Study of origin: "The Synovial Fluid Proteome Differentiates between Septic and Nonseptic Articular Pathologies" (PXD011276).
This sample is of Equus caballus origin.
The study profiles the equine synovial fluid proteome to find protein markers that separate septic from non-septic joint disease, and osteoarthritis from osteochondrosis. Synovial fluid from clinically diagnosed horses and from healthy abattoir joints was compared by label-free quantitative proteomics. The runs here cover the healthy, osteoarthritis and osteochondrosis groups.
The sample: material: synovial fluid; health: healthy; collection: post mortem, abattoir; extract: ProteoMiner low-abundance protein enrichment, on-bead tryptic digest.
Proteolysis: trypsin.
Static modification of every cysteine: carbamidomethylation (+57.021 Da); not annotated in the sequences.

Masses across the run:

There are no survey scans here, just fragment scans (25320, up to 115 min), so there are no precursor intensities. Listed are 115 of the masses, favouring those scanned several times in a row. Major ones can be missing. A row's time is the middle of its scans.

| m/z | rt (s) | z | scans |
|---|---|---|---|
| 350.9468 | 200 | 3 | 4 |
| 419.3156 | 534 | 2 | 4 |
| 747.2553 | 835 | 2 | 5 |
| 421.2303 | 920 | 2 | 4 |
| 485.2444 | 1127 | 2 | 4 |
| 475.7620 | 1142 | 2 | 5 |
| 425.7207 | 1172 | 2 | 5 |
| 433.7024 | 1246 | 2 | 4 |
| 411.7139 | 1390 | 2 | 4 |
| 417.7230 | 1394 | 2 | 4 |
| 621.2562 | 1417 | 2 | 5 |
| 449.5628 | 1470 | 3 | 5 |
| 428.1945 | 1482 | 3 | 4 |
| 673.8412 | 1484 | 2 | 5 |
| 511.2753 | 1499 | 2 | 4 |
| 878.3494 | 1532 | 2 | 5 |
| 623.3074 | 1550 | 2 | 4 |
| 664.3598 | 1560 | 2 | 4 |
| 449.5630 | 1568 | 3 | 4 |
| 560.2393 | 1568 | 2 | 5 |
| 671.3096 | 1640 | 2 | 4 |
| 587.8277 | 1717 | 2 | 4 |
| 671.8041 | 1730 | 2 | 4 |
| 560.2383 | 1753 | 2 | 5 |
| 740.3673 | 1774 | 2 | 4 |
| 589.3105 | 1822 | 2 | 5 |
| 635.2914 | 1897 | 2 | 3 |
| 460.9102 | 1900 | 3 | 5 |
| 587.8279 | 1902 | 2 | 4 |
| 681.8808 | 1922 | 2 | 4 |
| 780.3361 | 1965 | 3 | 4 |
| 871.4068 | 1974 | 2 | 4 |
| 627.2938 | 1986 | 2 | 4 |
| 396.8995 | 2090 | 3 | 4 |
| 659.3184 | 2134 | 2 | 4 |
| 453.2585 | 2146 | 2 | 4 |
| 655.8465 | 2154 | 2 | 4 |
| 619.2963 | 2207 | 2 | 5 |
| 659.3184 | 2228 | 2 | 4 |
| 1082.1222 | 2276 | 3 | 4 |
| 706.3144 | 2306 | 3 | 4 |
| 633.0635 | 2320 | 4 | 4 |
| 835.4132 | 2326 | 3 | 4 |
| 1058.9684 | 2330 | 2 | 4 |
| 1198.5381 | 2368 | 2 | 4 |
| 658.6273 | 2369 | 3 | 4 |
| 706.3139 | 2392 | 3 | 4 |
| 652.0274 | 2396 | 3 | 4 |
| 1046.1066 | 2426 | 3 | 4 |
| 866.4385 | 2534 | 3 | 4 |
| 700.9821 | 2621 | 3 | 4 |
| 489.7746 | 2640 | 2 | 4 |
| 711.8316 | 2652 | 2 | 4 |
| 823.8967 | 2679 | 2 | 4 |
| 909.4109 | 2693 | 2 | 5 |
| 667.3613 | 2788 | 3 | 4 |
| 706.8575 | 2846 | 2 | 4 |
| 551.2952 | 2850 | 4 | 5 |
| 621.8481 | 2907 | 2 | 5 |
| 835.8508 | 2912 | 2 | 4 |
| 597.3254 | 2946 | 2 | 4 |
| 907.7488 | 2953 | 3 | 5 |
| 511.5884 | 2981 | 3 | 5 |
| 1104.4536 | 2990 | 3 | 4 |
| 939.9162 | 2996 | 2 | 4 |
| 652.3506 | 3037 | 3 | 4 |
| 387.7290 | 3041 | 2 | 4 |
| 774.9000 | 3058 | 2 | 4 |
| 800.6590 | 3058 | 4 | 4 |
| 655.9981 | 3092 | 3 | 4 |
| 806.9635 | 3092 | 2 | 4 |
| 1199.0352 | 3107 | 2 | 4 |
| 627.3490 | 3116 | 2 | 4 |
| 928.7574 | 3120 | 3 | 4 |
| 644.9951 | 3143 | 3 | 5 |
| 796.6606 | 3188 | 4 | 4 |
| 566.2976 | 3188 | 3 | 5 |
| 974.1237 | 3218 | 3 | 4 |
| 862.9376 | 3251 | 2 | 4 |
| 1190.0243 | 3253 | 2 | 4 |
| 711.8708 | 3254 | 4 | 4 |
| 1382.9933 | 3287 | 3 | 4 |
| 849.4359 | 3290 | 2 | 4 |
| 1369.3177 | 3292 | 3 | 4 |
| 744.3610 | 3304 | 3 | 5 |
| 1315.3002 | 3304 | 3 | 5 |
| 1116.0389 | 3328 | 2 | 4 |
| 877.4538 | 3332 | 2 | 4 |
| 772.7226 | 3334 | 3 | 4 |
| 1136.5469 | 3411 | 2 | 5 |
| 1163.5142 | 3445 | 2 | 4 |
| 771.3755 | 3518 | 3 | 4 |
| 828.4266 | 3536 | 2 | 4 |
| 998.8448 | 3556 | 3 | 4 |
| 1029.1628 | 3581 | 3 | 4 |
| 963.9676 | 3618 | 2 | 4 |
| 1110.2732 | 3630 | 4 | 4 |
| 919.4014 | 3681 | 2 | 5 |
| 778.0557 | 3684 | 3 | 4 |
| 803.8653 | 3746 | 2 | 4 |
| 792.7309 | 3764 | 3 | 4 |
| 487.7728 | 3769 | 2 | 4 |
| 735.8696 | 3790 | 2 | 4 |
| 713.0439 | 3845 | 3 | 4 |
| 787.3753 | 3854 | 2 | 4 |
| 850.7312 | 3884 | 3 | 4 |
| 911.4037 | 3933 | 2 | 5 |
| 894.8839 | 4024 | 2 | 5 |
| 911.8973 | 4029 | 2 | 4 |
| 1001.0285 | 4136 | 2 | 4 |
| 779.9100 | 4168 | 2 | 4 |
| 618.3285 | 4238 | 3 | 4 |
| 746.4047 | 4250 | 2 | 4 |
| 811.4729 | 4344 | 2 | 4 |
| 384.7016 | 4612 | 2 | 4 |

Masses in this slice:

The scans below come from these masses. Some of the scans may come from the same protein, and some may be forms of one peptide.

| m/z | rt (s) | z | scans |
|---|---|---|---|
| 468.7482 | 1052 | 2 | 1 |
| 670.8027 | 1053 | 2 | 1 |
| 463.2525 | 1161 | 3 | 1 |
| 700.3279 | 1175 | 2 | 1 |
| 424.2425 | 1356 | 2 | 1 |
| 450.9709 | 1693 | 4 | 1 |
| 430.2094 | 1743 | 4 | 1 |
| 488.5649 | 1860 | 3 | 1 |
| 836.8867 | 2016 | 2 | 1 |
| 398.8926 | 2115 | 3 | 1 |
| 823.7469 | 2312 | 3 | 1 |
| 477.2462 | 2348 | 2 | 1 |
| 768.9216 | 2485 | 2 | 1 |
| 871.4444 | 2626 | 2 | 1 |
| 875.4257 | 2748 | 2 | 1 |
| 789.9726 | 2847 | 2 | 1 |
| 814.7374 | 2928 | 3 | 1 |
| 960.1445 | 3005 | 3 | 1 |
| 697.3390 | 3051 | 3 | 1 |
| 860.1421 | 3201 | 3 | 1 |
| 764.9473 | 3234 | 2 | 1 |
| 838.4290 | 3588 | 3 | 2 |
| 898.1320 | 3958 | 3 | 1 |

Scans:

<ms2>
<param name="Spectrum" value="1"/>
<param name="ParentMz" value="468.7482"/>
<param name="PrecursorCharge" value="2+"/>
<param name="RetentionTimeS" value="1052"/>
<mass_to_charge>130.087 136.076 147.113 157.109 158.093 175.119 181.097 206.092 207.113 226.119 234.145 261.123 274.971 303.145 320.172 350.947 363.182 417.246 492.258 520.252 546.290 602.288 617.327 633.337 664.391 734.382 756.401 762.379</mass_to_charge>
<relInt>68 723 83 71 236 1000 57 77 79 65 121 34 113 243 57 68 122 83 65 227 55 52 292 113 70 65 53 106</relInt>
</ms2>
Annotated peaks:
y1 175.12
imm(Y) 136.08
y5 617.33
b2-17 303.15
y1-17 158.09
b4 520.25
b5 633.34
b6 762.38
y3 417.25
y1-18 157.11
a6 734.38
a4 492.26
b2 320.17
y4 546.29
y6-17 756.40
Top candidate: YRAELER
P(correct): 99%

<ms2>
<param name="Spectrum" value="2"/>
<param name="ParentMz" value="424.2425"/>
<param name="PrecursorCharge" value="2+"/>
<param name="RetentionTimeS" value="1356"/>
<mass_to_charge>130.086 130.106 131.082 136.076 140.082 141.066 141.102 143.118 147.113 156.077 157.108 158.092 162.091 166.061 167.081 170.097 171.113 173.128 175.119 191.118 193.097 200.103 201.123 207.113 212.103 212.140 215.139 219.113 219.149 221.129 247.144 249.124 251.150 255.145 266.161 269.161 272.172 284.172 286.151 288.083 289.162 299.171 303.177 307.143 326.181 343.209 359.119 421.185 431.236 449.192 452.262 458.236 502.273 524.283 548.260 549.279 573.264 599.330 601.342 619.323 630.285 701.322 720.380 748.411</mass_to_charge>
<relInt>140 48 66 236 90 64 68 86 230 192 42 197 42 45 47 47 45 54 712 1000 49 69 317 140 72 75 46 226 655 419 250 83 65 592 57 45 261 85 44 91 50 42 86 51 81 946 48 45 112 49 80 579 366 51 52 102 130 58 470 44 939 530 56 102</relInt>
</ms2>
Annotated peaks:
y1 175.12
a2 219.15
y6 601.34
y5 502.27
b2 247.14
y1-17 158.09
y4 431.24
y7 748.41
y3 303.18
y3-17 286.15
internal VAQ 299.17
y1-18 157.11
Top candidate: VFVAQAGR
P(correct): 99%

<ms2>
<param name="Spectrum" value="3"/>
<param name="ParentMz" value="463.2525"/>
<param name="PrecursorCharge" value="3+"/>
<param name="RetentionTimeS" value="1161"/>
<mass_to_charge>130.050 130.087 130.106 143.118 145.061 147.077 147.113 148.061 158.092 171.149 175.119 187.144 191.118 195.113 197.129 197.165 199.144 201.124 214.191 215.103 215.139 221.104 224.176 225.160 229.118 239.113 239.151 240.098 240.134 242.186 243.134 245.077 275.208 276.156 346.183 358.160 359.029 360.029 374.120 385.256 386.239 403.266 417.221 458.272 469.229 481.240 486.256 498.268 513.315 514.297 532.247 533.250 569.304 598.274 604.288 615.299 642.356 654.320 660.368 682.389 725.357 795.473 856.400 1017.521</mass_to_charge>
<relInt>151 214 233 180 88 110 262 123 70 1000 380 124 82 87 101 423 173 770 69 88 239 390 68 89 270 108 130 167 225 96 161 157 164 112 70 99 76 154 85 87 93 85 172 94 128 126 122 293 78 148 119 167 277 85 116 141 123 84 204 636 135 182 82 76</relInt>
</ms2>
Annotated peaks:
y1 147.11
y1-17 130.09
y5 660.37
y2 275.21
y4-17 514.30
b5 615.30
b4-17 469.23
y5-18 642.36
b4 486.26
b2 242.19
y3-17 386.24
b2-17 225.16
y3-18 385.26
b5-17 598.27
y3 403.27
y4-18 513.32
y8 1017.52
a2 214.19
b2-18 224.18
Top candidate: KLEDELEQQKK
P(correct): 99%

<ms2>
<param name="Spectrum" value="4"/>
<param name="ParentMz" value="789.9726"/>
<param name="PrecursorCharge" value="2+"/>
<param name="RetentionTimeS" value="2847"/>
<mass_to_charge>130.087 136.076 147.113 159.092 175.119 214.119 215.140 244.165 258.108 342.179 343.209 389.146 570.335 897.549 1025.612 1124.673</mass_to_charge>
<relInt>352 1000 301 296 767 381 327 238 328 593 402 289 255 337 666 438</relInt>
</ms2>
Annotated peaks:
y1 175.12
y9 1025.61
b3 342.18
y10 1124.67
y3 343.21
b2 214.12
y8 897.55
internal TL 215.14
y5 570.34
Top candidate: VNQLVQTLIVQPAR
P(correct): 99%

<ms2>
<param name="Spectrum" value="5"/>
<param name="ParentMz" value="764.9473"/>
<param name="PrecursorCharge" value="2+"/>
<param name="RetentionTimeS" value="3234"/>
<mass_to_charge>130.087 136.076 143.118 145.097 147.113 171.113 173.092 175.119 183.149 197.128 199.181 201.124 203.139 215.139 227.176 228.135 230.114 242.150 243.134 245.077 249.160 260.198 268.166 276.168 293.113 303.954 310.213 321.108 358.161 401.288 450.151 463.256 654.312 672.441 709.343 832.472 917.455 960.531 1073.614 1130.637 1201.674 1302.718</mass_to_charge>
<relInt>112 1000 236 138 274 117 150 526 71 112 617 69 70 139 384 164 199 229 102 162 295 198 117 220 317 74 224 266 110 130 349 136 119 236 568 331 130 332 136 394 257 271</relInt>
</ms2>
Annotated peaks:
a2 199.18
y1 175.12
y10 1130.64
b2 227.18
y8 960.53
y7 832.47
y12 1302.72
y11 1201.67
y6 672.44
internal AGL 242.15
b3-18 310.21
internal TAG 230.11
y9 1073.61
y3 401.29
Top candidate: LLTAGLQCSALLLR
P(correct): 99%

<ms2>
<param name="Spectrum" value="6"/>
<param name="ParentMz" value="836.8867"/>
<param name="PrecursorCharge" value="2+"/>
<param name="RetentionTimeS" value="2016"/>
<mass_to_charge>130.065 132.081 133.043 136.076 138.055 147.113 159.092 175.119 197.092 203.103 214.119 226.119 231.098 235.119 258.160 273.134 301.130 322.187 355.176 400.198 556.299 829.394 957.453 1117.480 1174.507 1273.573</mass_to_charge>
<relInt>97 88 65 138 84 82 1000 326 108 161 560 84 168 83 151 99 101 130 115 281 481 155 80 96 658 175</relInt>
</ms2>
Annotated peaks:
imm(W) 159.09
y10 1174.51
b2 214.12
y1 175.12
b3 400.20
y11 1273.57
y7 829.39
y2 322.19
b2-17 197.09
internal NW 301.13
internal NW-28 273.13
b10 1117.48
internal PH 235.12
y8 957.45
imm(C(cam)) 133.04
Top candidate: VNWVGCQGSEPHFR
P(correct): 99%

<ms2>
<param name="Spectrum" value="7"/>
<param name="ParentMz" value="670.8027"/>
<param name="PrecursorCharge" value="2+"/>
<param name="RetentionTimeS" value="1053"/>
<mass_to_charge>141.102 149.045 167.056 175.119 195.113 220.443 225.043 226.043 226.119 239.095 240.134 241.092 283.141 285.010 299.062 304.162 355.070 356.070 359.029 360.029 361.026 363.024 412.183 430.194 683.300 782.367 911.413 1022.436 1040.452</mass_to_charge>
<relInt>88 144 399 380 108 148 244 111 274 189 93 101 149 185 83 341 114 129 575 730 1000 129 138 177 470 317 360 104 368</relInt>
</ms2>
Annotated peaks:
y5 683.30
y1 175.12
y8 1040.45
y7 911.41
y2 304.16
y6 782.37
b4 430.19
b3-18 283.14
b4-18 412.18
y8-18 1022.44
Top candidate: GDKEEVSYEER
P(correct): 99%

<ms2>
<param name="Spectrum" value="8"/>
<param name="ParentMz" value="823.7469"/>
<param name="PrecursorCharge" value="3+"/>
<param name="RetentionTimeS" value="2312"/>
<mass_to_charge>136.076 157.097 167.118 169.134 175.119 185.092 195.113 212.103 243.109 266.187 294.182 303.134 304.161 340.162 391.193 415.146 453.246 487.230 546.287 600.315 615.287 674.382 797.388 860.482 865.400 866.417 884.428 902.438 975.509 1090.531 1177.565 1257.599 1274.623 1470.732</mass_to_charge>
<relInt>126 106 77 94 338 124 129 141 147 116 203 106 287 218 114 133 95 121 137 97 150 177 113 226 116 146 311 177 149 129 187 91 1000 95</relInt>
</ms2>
Annotated peaks:
y11 1274.62
y1 175.12
b8-18 884.43
y2 304.16
y7 860.48
internal PNQ 340.16
internal PPV 294.18
y10 1177.57
y5 674.38
b8 902.44
internal PNQFQ 615.29
y8 975.51
internal NQ 243.11
internal PN 212.10
y4 546.29
internal PSDD 415.15
internal PP 195.11
y9 1090.53
internal SP 185.09
internal PNQF 487.23
b7-18 797.39
internal SP-28 157.10
b5 600.32
b4 453.25
y13 1470.73
y11-17 1257.60
internal PP-28 167.12
Top candidate: IPNQFQSSPPVPSDDSVKIEER
P(correct): 99%

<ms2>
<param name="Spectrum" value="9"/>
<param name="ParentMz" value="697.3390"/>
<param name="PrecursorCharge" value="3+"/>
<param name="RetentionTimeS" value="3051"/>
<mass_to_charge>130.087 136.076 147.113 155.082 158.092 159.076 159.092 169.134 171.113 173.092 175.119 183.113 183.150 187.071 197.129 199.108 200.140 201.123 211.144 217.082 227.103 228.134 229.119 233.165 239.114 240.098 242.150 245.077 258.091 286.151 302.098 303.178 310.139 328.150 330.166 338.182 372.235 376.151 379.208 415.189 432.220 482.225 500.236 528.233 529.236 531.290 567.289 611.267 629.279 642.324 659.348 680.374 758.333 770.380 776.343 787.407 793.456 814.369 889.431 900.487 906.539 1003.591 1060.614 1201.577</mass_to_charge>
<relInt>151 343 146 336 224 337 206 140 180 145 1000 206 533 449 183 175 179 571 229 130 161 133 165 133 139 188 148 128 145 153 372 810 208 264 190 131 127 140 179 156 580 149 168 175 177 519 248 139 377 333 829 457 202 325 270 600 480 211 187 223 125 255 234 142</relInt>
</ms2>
Annotated peaks:
y1 175.12
y5 659.35
y2 303.18
y6 787.41
y3 432.22
internal DL-28 201.12
y4 531.29
internal GE 187.07
b6 629.28
internal GED 302.10
internal GE-28 159.08
internal TA-18 155.08
y5-17 642.32
y6-17 770.38
b7 776.34
b3 328.15
y1-17 158.09
y7 900.49
b3-18 310.14
b7-18 758.33
b8 889.43
a2 171.11
internal QV-28 200.14
b2 199.11
internal PETAE 528.23
b5 500.24
internal DL 229.12
internal PE 227.10
y3-17 415.19
y2-17 286.15
b5-18 482.23
internal LQ 242.15
internal TA 173.09
y10 1201.58
b6-18 611.27
internal QV 228.13
internal ED-28 217.08
internal ED 245.08
Top candidate: TPETAEFLGEDLQQVEQR
P(correct): 99%

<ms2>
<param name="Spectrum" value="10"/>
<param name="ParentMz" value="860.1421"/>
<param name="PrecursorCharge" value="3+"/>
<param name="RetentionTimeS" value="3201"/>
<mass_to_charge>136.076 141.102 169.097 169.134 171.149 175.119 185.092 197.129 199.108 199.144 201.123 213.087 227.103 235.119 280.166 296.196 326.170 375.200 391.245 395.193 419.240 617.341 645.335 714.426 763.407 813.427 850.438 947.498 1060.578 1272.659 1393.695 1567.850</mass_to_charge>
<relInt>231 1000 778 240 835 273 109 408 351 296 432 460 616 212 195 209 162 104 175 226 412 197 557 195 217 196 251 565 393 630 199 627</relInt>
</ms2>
Annotated peaks:
a2 171.15
y12 1272.66
y15 1567.85
y9 947.50
internal PEPALH 645.34
internal PALH 419.24
y10 1060.58
b2 199.14
y1 175.12
y8 850.44
internal PAPE 395.19
y7 763.41
b3 296.20
internal PDL 326.17
Top candidate: VVPAPEPALHPVVPDLPSSGVFPTR
P(correct): 90%

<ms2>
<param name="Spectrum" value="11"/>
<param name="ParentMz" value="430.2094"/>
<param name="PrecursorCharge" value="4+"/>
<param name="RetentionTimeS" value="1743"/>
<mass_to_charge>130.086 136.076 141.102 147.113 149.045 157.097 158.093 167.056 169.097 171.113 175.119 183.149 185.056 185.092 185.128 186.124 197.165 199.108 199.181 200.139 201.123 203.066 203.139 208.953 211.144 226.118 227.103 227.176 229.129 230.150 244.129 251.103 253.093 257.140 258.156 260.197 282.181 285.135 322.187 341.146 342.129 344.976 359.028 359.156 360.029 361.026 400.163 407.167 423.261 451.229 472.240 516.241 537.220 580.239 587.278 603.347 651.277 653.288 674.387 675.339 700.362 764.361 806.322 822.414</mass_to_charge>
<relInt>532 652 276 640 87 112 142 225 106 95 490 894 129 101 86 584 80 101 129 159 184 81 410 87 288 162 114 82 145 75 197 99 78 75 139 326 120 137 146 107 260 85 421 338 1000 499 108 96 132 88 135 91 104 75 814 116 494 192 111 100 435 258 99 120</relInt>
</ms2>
Annotated peaks:
imm(Y) 136.08
y1 147.11
y1-17 130.09
b3 359.16
y2 260.20
b3-17 342.13
b2 244.13
b2-18 226.12
b4 472.24
y3 423.26
y6 822.41
b2-17 227.10
internal FHD 400.16
b3-18 341.15
internal HFHD 537.22
Top candidate: KDDLEGTHFHDYLK
P(correct): 99%

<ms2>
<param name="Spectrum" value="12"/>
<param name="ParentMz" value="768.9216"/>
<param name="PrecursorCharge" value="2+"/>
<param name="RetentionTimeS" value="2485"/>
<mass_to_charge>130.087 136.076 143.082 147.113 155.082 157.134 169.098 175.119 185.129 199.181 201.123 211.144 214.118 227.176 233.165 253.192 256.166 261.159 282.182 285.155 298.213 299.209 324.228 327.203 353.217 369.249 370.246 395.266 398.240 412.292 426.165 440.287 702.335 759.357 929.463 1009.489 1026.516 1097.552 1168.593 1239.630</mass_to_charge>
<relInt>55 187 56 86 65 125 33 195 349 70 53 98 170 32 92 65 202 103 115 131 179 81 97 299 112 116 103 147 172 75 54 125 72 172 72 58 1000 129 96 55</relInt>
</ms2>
Annotated peaks:
y10 1026.52
b2 185.13
internal LAAA 327.20
internal LAA 256.17
y1 175.12
b3 298.21
y7 759.36
internal AAA 214.12
y11 1097.55
a2 157.13
b5 440.29
b4 369.25
y12 1168.59
a5 412.29
y6 702.34
y9 929.46
internal LL-28 199.18
internal PG 155.08
y10-17 1009.49
internal AA 143.08
y13 1239.63
internal AP 169.10
internal LL 227.18
Top candidate: ALLAAAPGLGPQAACR
P(correct): 99%

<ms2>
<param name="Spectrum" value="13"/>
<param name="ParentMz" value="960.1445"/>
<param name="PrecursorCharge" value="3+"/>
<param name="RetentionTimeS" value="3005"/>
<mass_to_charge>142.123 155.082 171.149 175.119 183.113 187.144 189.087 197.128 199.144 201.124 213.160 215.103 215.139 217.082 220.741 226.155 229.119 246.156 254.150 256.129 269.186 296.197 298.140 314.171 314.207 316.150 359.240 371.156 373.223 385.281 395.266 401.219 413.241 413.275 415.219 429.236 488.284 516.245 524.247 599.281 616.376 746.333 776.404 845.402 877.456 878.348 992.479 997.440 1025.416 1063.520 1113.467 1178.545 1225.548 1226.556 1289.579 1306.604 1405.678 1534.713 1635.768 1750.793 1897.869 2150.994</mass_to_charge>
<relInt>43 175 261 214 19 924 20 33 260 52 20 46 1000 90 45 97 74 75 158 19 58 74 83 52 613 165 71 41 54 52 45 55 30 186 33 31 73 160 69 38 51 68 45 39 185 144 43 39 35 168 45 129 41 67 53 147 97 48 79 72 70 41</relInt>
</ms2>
Annotated peaks:
b2 215.14
a2 187.14
b3 314.21
internal VV-28 171.15
internal VV 199.14
y1 175.12
b4 413.28
y7 877.46
internal PG 155.08
y9 1063.52
internal PGVFD 516.25
internal PGV 254.15
y11 1306.60
y10 1178.55
y12 1405.68
internal DT 217.08
y14 1635.77
y2 246.16
b3-18 296.20
y4 488.28
y15 1750.79
y3 359.24
y16 1897.87
internal PGVF 401.22
y11-17 1289.58
internal VVD 314.17
a4 385.28
y5 616.38
y13 1534.71
internal VD 215.10
y6 776.40
b4-18 395.27
y8 992.48
internal DTPG 371.16
y19 2150.99
internal VVDT 415.22
b2-18 197.13
internal VVVD 413.24
internal DT-28 189.09
internal IV 213.16
internal TPG 256.13
Top candidate: TIVVVDTPGVFDTEVQDADTCKEIAR
P(correct): 99%
Probable second peptide in the scan: IDSLLENDRQQTHVLDVMQDSFDR (3+, m/z 958.80): b2 229.12, b3 316.15, b4 429.24, y4 524.25, y8 997.44, y10 1225.55

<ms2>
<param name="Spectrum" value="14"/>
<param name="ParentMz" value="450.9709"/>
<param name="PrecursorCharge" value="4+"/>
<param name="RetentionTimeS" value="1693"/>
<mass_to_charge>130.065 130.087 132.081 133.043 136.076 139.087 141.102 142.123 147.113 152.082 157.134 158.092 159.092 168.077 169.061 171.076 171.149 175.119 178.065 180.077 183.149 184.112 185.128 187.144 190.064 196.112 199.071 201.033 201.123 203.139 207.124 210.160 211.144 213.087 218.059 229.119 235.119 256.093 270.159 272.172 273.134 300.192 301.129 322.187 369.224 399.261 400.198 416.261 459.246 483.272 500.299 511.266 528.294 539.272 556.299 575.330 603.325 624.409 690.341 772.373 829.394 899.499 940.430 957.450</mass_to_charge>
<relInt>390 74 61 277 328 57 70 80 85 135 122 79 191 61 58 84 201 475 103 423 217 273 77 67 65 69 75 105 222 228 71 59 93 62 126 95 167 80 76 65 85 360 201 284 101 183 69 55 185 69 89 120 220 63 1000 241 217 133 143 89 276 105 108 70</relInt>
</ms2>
Against scan 6, this peptide measures about 128.10 Da heavier. Shared peaks include that scan's y1, y2, y7 and y8. Moved by the same mass: that scan's b3 to 528.29 (b4 here).
Annotated peaks:
y4 556.30
y1 175.12
y2 322.19
imm(C(cam)) 133.04
y7 829.39
b4 528.29
imm(W) 159.09
y3 459.25
b4-17 511.27
y8-17 940.43
y5^3 229.12
b2-17 211.14
a4 500.30
y6 772.37
y1-17 158.09
y8 957.45
internal VNW 400.20
y4-17 539.27
b2-18 210.16
Top candidate: KVNWVGCQGSEPHFR
P(correct): 99%

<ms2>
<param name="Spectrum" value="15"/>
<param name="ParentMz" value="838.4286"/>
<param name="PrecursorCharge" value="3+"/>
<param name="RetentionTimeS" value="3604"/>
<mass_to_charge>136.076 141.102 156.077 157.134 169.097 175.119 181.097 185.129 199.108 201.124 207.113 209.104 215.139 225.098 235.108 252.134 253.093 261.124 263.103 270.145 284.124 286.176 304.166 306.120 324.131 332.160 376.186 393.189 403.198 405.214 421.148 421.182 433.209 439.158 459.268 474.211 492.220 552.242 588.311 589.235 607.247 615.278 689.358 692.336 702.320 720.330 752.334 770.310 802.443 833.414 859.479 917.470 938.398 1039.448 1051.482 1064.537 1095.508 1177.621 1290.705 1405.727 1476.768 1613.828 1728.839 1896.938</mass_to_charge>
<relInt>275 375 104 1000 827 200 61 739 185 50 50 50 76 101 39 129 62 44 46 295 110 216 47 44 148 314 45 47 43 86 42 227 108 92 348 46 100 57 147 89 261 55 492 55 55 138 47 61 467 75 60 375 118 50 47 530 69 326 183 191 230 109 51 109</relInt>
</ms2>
Annotated peaks: -
Top candidate: unassigned

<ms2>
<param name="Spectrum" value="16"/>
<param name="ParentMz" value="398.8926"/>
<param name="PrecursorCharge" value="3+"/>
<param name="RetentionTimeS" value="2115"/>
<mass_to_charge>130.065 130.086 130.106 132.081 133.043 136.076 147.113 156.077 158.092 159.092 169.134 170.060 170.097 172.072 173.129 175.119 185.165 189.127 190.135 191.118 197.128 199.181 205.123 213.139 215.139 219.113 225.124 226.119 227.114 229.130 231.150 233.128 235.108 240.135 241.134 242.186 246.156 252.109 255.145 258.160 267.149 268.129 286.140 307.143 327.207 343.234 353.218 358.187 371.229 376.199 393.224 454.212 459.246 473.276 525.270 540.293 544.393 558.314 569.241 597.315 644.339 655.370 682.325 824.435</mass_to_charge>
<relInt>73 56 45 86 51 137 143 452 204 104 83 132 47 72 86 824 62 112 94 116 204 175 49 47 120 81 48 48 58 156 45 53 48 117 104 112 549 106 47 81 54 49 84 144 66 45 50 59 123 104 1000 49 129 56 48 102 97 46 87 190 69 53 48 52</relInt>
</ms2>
Annotated peaks:
y3 393.22
y1 175.12
y2 246.16
y1-17 158.09
y5 597.32
y2-17 229.13
b3 371.23
internal FA-28 191.12
b2 242.19
y3-17 376.20
y4 540.29
internal FA 219.11
internal NG 172.07
y7 824.44
b3-18 353.22
a3 343.23
Top candidate: LKEINGFFAR
P(correct): 99%

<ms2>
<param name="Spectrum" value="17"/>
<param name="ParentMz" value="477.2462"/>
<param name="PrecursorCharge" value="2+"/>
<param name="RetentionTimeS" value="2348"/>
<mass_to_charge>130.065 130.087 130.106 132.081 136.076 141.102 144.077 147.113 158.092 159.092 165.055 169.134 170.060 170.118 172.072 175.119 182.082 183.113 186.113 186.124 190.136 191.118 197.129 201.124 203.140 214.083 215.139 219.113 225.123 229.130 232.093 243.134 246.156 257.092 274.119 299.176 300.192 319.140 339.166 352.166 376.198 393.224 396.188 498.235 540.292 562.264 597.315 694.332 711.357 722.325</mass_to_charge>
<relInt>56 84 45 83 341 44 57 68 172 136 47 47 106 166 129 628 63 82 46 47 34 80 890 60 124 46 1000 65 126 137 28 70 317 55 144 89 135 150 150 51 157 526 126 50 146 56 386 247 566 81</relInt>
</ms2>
Relative to scan 16, the neutral mass is about 241.18 Da lighter. Recurring here: that scan's y1, y2, y3, y4 and y5.
Annotated peaks:
a2 215.14
y1 175.12
y6 711.36
y3 393.22
y5 597.32
y2 246.16
y6-17 694.33
y1-17 158.09
y3-17 376.20
b3-18 339.17
internal NGF 319.14
y4 540.29
y2-17 229.13
internal NG 172.07
b4-18 396.19
b2-18 225.12
internal FA-28 191.12
b2 243.13
internal FA 219.11
internal NG-28 144.08
internal GFF 352.17
Top candidate: EINGFFAR
P(correct): 99%

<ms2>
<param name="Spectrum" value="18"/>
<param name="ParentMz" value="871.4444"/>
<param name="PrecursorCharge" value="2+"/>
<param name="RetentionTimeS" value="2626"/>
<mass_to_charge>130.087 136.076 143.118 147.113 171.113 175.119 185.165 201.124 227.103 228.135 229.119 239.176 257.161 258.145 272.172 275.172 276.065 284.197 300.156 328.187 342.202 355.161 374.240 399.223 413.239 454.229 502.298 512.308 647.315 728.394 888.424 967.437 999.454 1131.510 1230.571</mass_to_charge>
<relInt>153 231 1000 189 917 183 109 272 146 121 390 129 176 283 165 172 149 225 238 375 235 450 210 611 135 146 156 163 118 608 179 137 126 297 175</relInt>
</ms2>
Annotated peaks:
a2 143.12
b2 171.11
b4 399.22
y6 728.39
internal PEQ 355.16
internal LD 229.12
internal VLD 328.19
y9 1131.51
y2-17 258.15
internal LD-28 201.12
internal LDL 342.20
b3 284.20
y3 374.24
y1 147.11
y7 888.42
y2-18 257.16
y10 1230.57
y2 275.17
b5 512.31
y4 502.30
y1-17 130.09
internal PEQV 454.23
internal PE 227.10
y8-17 999.45
internal QV 228.14
Top candidate: AVLDLVDQCPEQVQK
P(correct): 99%

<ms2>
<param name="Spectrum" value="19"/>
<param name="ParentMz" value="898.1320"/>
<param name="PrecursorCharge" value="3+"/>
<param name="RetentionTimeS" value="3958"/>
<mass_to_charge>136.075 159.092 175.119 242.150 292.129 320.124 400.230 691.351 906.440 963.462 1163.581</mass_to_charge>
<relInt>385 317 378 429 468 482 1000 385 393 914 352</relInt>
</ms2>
Annotated peaks:
y3 400.23
y8 963.46
internal QY 292.13
b2 242.15
y7 906.44
imm(Y) 136.08
y5 691.35
y1 175.12
y10 1163.58
imm(W) 159.09
Top candidate: IQWENNGQVFSLLSLGSQYQPQR
P(correct): 90%

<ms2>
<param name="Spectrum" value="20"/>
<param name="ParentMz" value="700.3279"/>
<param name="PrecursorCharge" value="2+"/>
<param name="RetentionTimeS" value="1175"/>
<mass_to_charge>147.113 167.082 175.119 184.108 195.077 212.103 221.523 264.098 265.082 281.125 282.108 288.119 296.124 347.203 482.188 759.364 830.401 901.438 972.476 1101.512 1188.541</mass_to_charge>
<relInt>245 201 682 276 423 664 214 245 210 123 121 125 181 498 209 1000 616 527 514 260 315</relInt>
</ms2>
Annotated peaks:
y7 759.36
y1 175.12
b2 212.10
y8 830.40
y9 901.44
y10 972.48
y3 347.20
b2-17 195.08
y12 1188.54
a2 184.11
y11 1101.51
b5-17 482.19
internal SEA 288.12
b3-18 281.13
b3-17 282.11
Top candidate: NPSEAAAPAEDTAR
P(correct): 99%

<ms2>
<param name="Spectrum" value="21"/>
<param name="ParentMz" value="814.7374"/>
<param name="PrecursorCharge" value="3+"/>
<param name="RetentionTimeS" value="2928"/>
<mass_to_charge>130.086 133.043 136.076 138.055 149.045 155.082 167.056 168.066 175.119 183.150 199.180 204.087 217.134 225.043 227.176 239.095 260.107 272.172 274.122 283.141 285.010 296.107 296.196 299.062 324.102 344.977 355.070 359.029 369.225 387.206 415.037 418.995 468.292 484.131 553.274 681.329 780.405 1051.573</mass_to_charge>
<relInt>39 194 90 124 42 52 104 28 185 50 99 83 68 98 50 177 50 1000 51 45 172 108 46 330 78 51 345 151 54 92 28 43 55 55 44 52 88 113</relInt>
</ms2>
Annotated peaks:
y2 272.17
imm(C(cam)) 133.04
y1 175.12
y9 1051.57
a2 199.18
b3 387.21
imm(Y) 136.08
y16-18^2 780.41
internal CYC 484.13
b2 227.18
internal QPG 283.14
Top candidate: LLCYCPGGGAGGVQPGFLLHDPR selected as M+1
P(correct): 60%

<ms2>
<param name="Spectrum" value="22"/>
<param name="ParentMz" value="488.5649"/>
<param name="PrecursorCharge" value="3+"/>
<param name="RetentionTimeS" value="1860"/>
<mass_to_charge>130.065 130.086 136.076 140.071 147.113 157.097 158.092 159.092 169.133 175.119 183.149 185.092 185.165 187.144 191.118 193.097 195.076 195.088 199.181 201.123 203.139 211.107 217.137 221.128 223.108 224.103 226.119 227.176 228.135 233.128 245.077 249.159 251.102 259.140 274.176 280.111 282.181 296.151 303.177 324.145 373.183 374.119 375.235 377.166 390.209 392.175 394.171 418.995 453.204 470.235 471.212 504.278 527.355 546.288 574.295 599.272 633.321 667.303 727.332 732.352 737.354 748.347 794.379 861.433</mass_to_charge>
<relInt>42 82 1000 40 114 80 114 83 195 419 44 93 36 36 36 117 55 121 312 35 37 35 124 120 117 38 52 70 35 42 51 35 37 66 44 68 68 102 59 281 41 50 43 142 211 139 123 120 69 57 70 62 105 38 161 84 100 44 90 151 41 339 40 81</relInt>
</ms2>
Annotated peaks:
imm(Y) 136.08
y1 175.12
b2 324.15
y4 390.21
y6 574.30
internal YS-28 223.11
y1-17 158.09
a2 296.15
internal SP 185.09
b6 727.33
b4 599.27
imm(W) 159.09
internal SP-28 157.10
b3 471.21
b3-18 453.20
y3 303.18
y5-17 470.24
y4-17 373.18
y7 737.35
y8 794.38
internal YS 251.10
Top candidate: HWFQAGYSPSGAR
P(correct): 99%

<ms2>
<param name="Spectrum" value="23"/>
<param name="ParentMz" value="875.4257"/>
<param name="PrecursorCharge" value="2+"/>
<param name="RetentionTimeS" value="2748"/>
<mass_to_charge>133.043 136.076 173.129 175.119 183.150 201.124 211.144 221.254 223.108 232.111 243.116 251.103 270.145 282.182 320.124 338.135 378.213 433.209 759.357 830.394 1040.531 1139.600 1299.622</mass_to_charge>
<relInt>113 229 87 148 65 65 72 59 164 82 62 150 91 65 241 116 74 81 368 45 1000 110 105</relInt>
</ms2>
Annotated peaks:
y11 1040.53
y8 759.36
b3-18 320.12
imm(Y) 136.08
a2 223.11
b2 251.10
y1 175.12
b3 338.14
imm(C(cam)) 133.04
y12 1139.60
y13 1299.62
internal SL-28 173.13
b4-18 433.21
internal PL 211.14
internal PL-28 183.15
internal SL 201.12
internal PLA 282.18
y9 830.39
Top candidate: SYSLCVPLAPGAGCAAR
P(correct): 99%

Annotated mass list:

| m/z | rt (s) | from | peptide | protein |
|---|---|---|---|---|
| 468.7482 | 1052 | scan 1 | YRAELER | AIG1-type G domain-containing protein (F7BTI3) |
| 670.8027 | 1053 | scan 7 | GDKEEVSYEER | HEBP1 |
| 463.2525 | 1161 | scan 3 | KLEDELEQQKK | AIG1-type G domain-containing protein (F7BTI3) |
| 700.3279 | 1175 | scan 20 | NPSEAAAPAEDTAR | SH3BP1 |
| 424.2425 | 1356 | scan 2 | VFVAQAGR | COL18A1 |
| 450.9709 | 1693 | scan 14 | KVNWVGCQGSEPHFR | QSOX1 |
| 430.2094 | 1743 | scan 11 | KDDLEGTHFHDYLK | AIG1-type G domain-containing protein (F7BTI3) |
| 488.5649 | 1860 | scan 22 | HWFQAGYSPSGAR | LOX |
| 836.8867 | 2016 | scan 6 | VNWVGCQGSEPHFR | QSOX1 |
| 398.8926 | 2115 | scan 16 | LKEINGFFAR | QSOX1 |
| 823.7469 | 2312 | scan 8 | IPNQFQSSPPVPSDDSVKIEER | HEBP1 |
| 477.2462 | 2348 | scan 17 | EINGFFAR | QSOX1 |
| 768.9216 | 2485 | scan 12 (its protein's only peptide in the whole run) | ALLAAAPGLGPQAACR | CXHXorf38 (rests on one peptide) |
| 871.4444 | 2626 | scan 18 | AVLDLVDQCPEQVQK | CMPK2 |
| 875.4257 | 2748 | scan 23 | SYSLCVPLAPGAGCAAR | CMPK2 |
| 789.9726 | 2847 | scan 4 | VNQLVQTLIVQPAR | ARHGAP4 |
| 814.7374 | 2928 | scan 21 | LLCYCPGGGAGGVQPGFLLHDPR selected as M+1 (uncertain) | CMPK2, if the peptide is right |
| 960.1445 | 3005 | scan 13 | TIVVVDTPGVFDTEVQDADTCKEIAR | AIG1-type G domain-containing protein (F7BTI3) |
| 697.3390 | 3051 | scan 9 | TPETAEFLGEDLQQVEQR | SH3BP1 |
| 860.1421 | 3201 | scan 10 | VVPAPEPALHPVVPDLPSSGVFPTR | CMPK2 |
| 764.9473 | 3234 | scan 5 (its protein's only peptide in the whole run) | LLTAGLQCSALLLR | CSAD (rests on one peptide) |
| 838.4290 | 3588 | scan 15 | unlabelled | - |
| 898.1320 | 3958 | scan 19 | IQWENNGQVFSLLSLGSQYQPQR | LOX |

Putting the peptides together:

- Scans 1, 3, 11 and 13: 4 peptides of AIG1-type G domain-containing protein (F7BTI3). These scans cover residues 82-107, 158-171, 246-252 and 267-277 of its 331 residues.
- Scans 6, 14, 16 and 17: 4 peptides of Sulfhydryl oxidase (QSOX1, A0A9L0RP87). These scans cover residues 172-181 and 345-359 of its 711 residues.
- Scans 7 and 8: 2 peptides of Heme-binding protein 1 (HEBP1, A0A9L0RVR8). These scans cover residues 72-82 and 152-173 of its 237 residues.
- Scans 9 and 20: 2 peptides of SH3 domain binding protein 1 (SH3BP1, F6T530). These scans cover residues 19-36 and 545-558 of its 699 residues.
- Scans 10, 18 and 23: 3 peptides of UMP-CMP kinase 2, mitochondrial (CMPK2, F6PQ62). These scans cover residues 71-87, 192-216 and 235-249 of its 447 residues. Scan 21 may belong here too.
- Scans 19 and 22: 2 peptides of Lysyl oxidase homolog (LOX, A0A3Q2H482). These scans cover residues 46-68 and 123-135 of its 419 residues.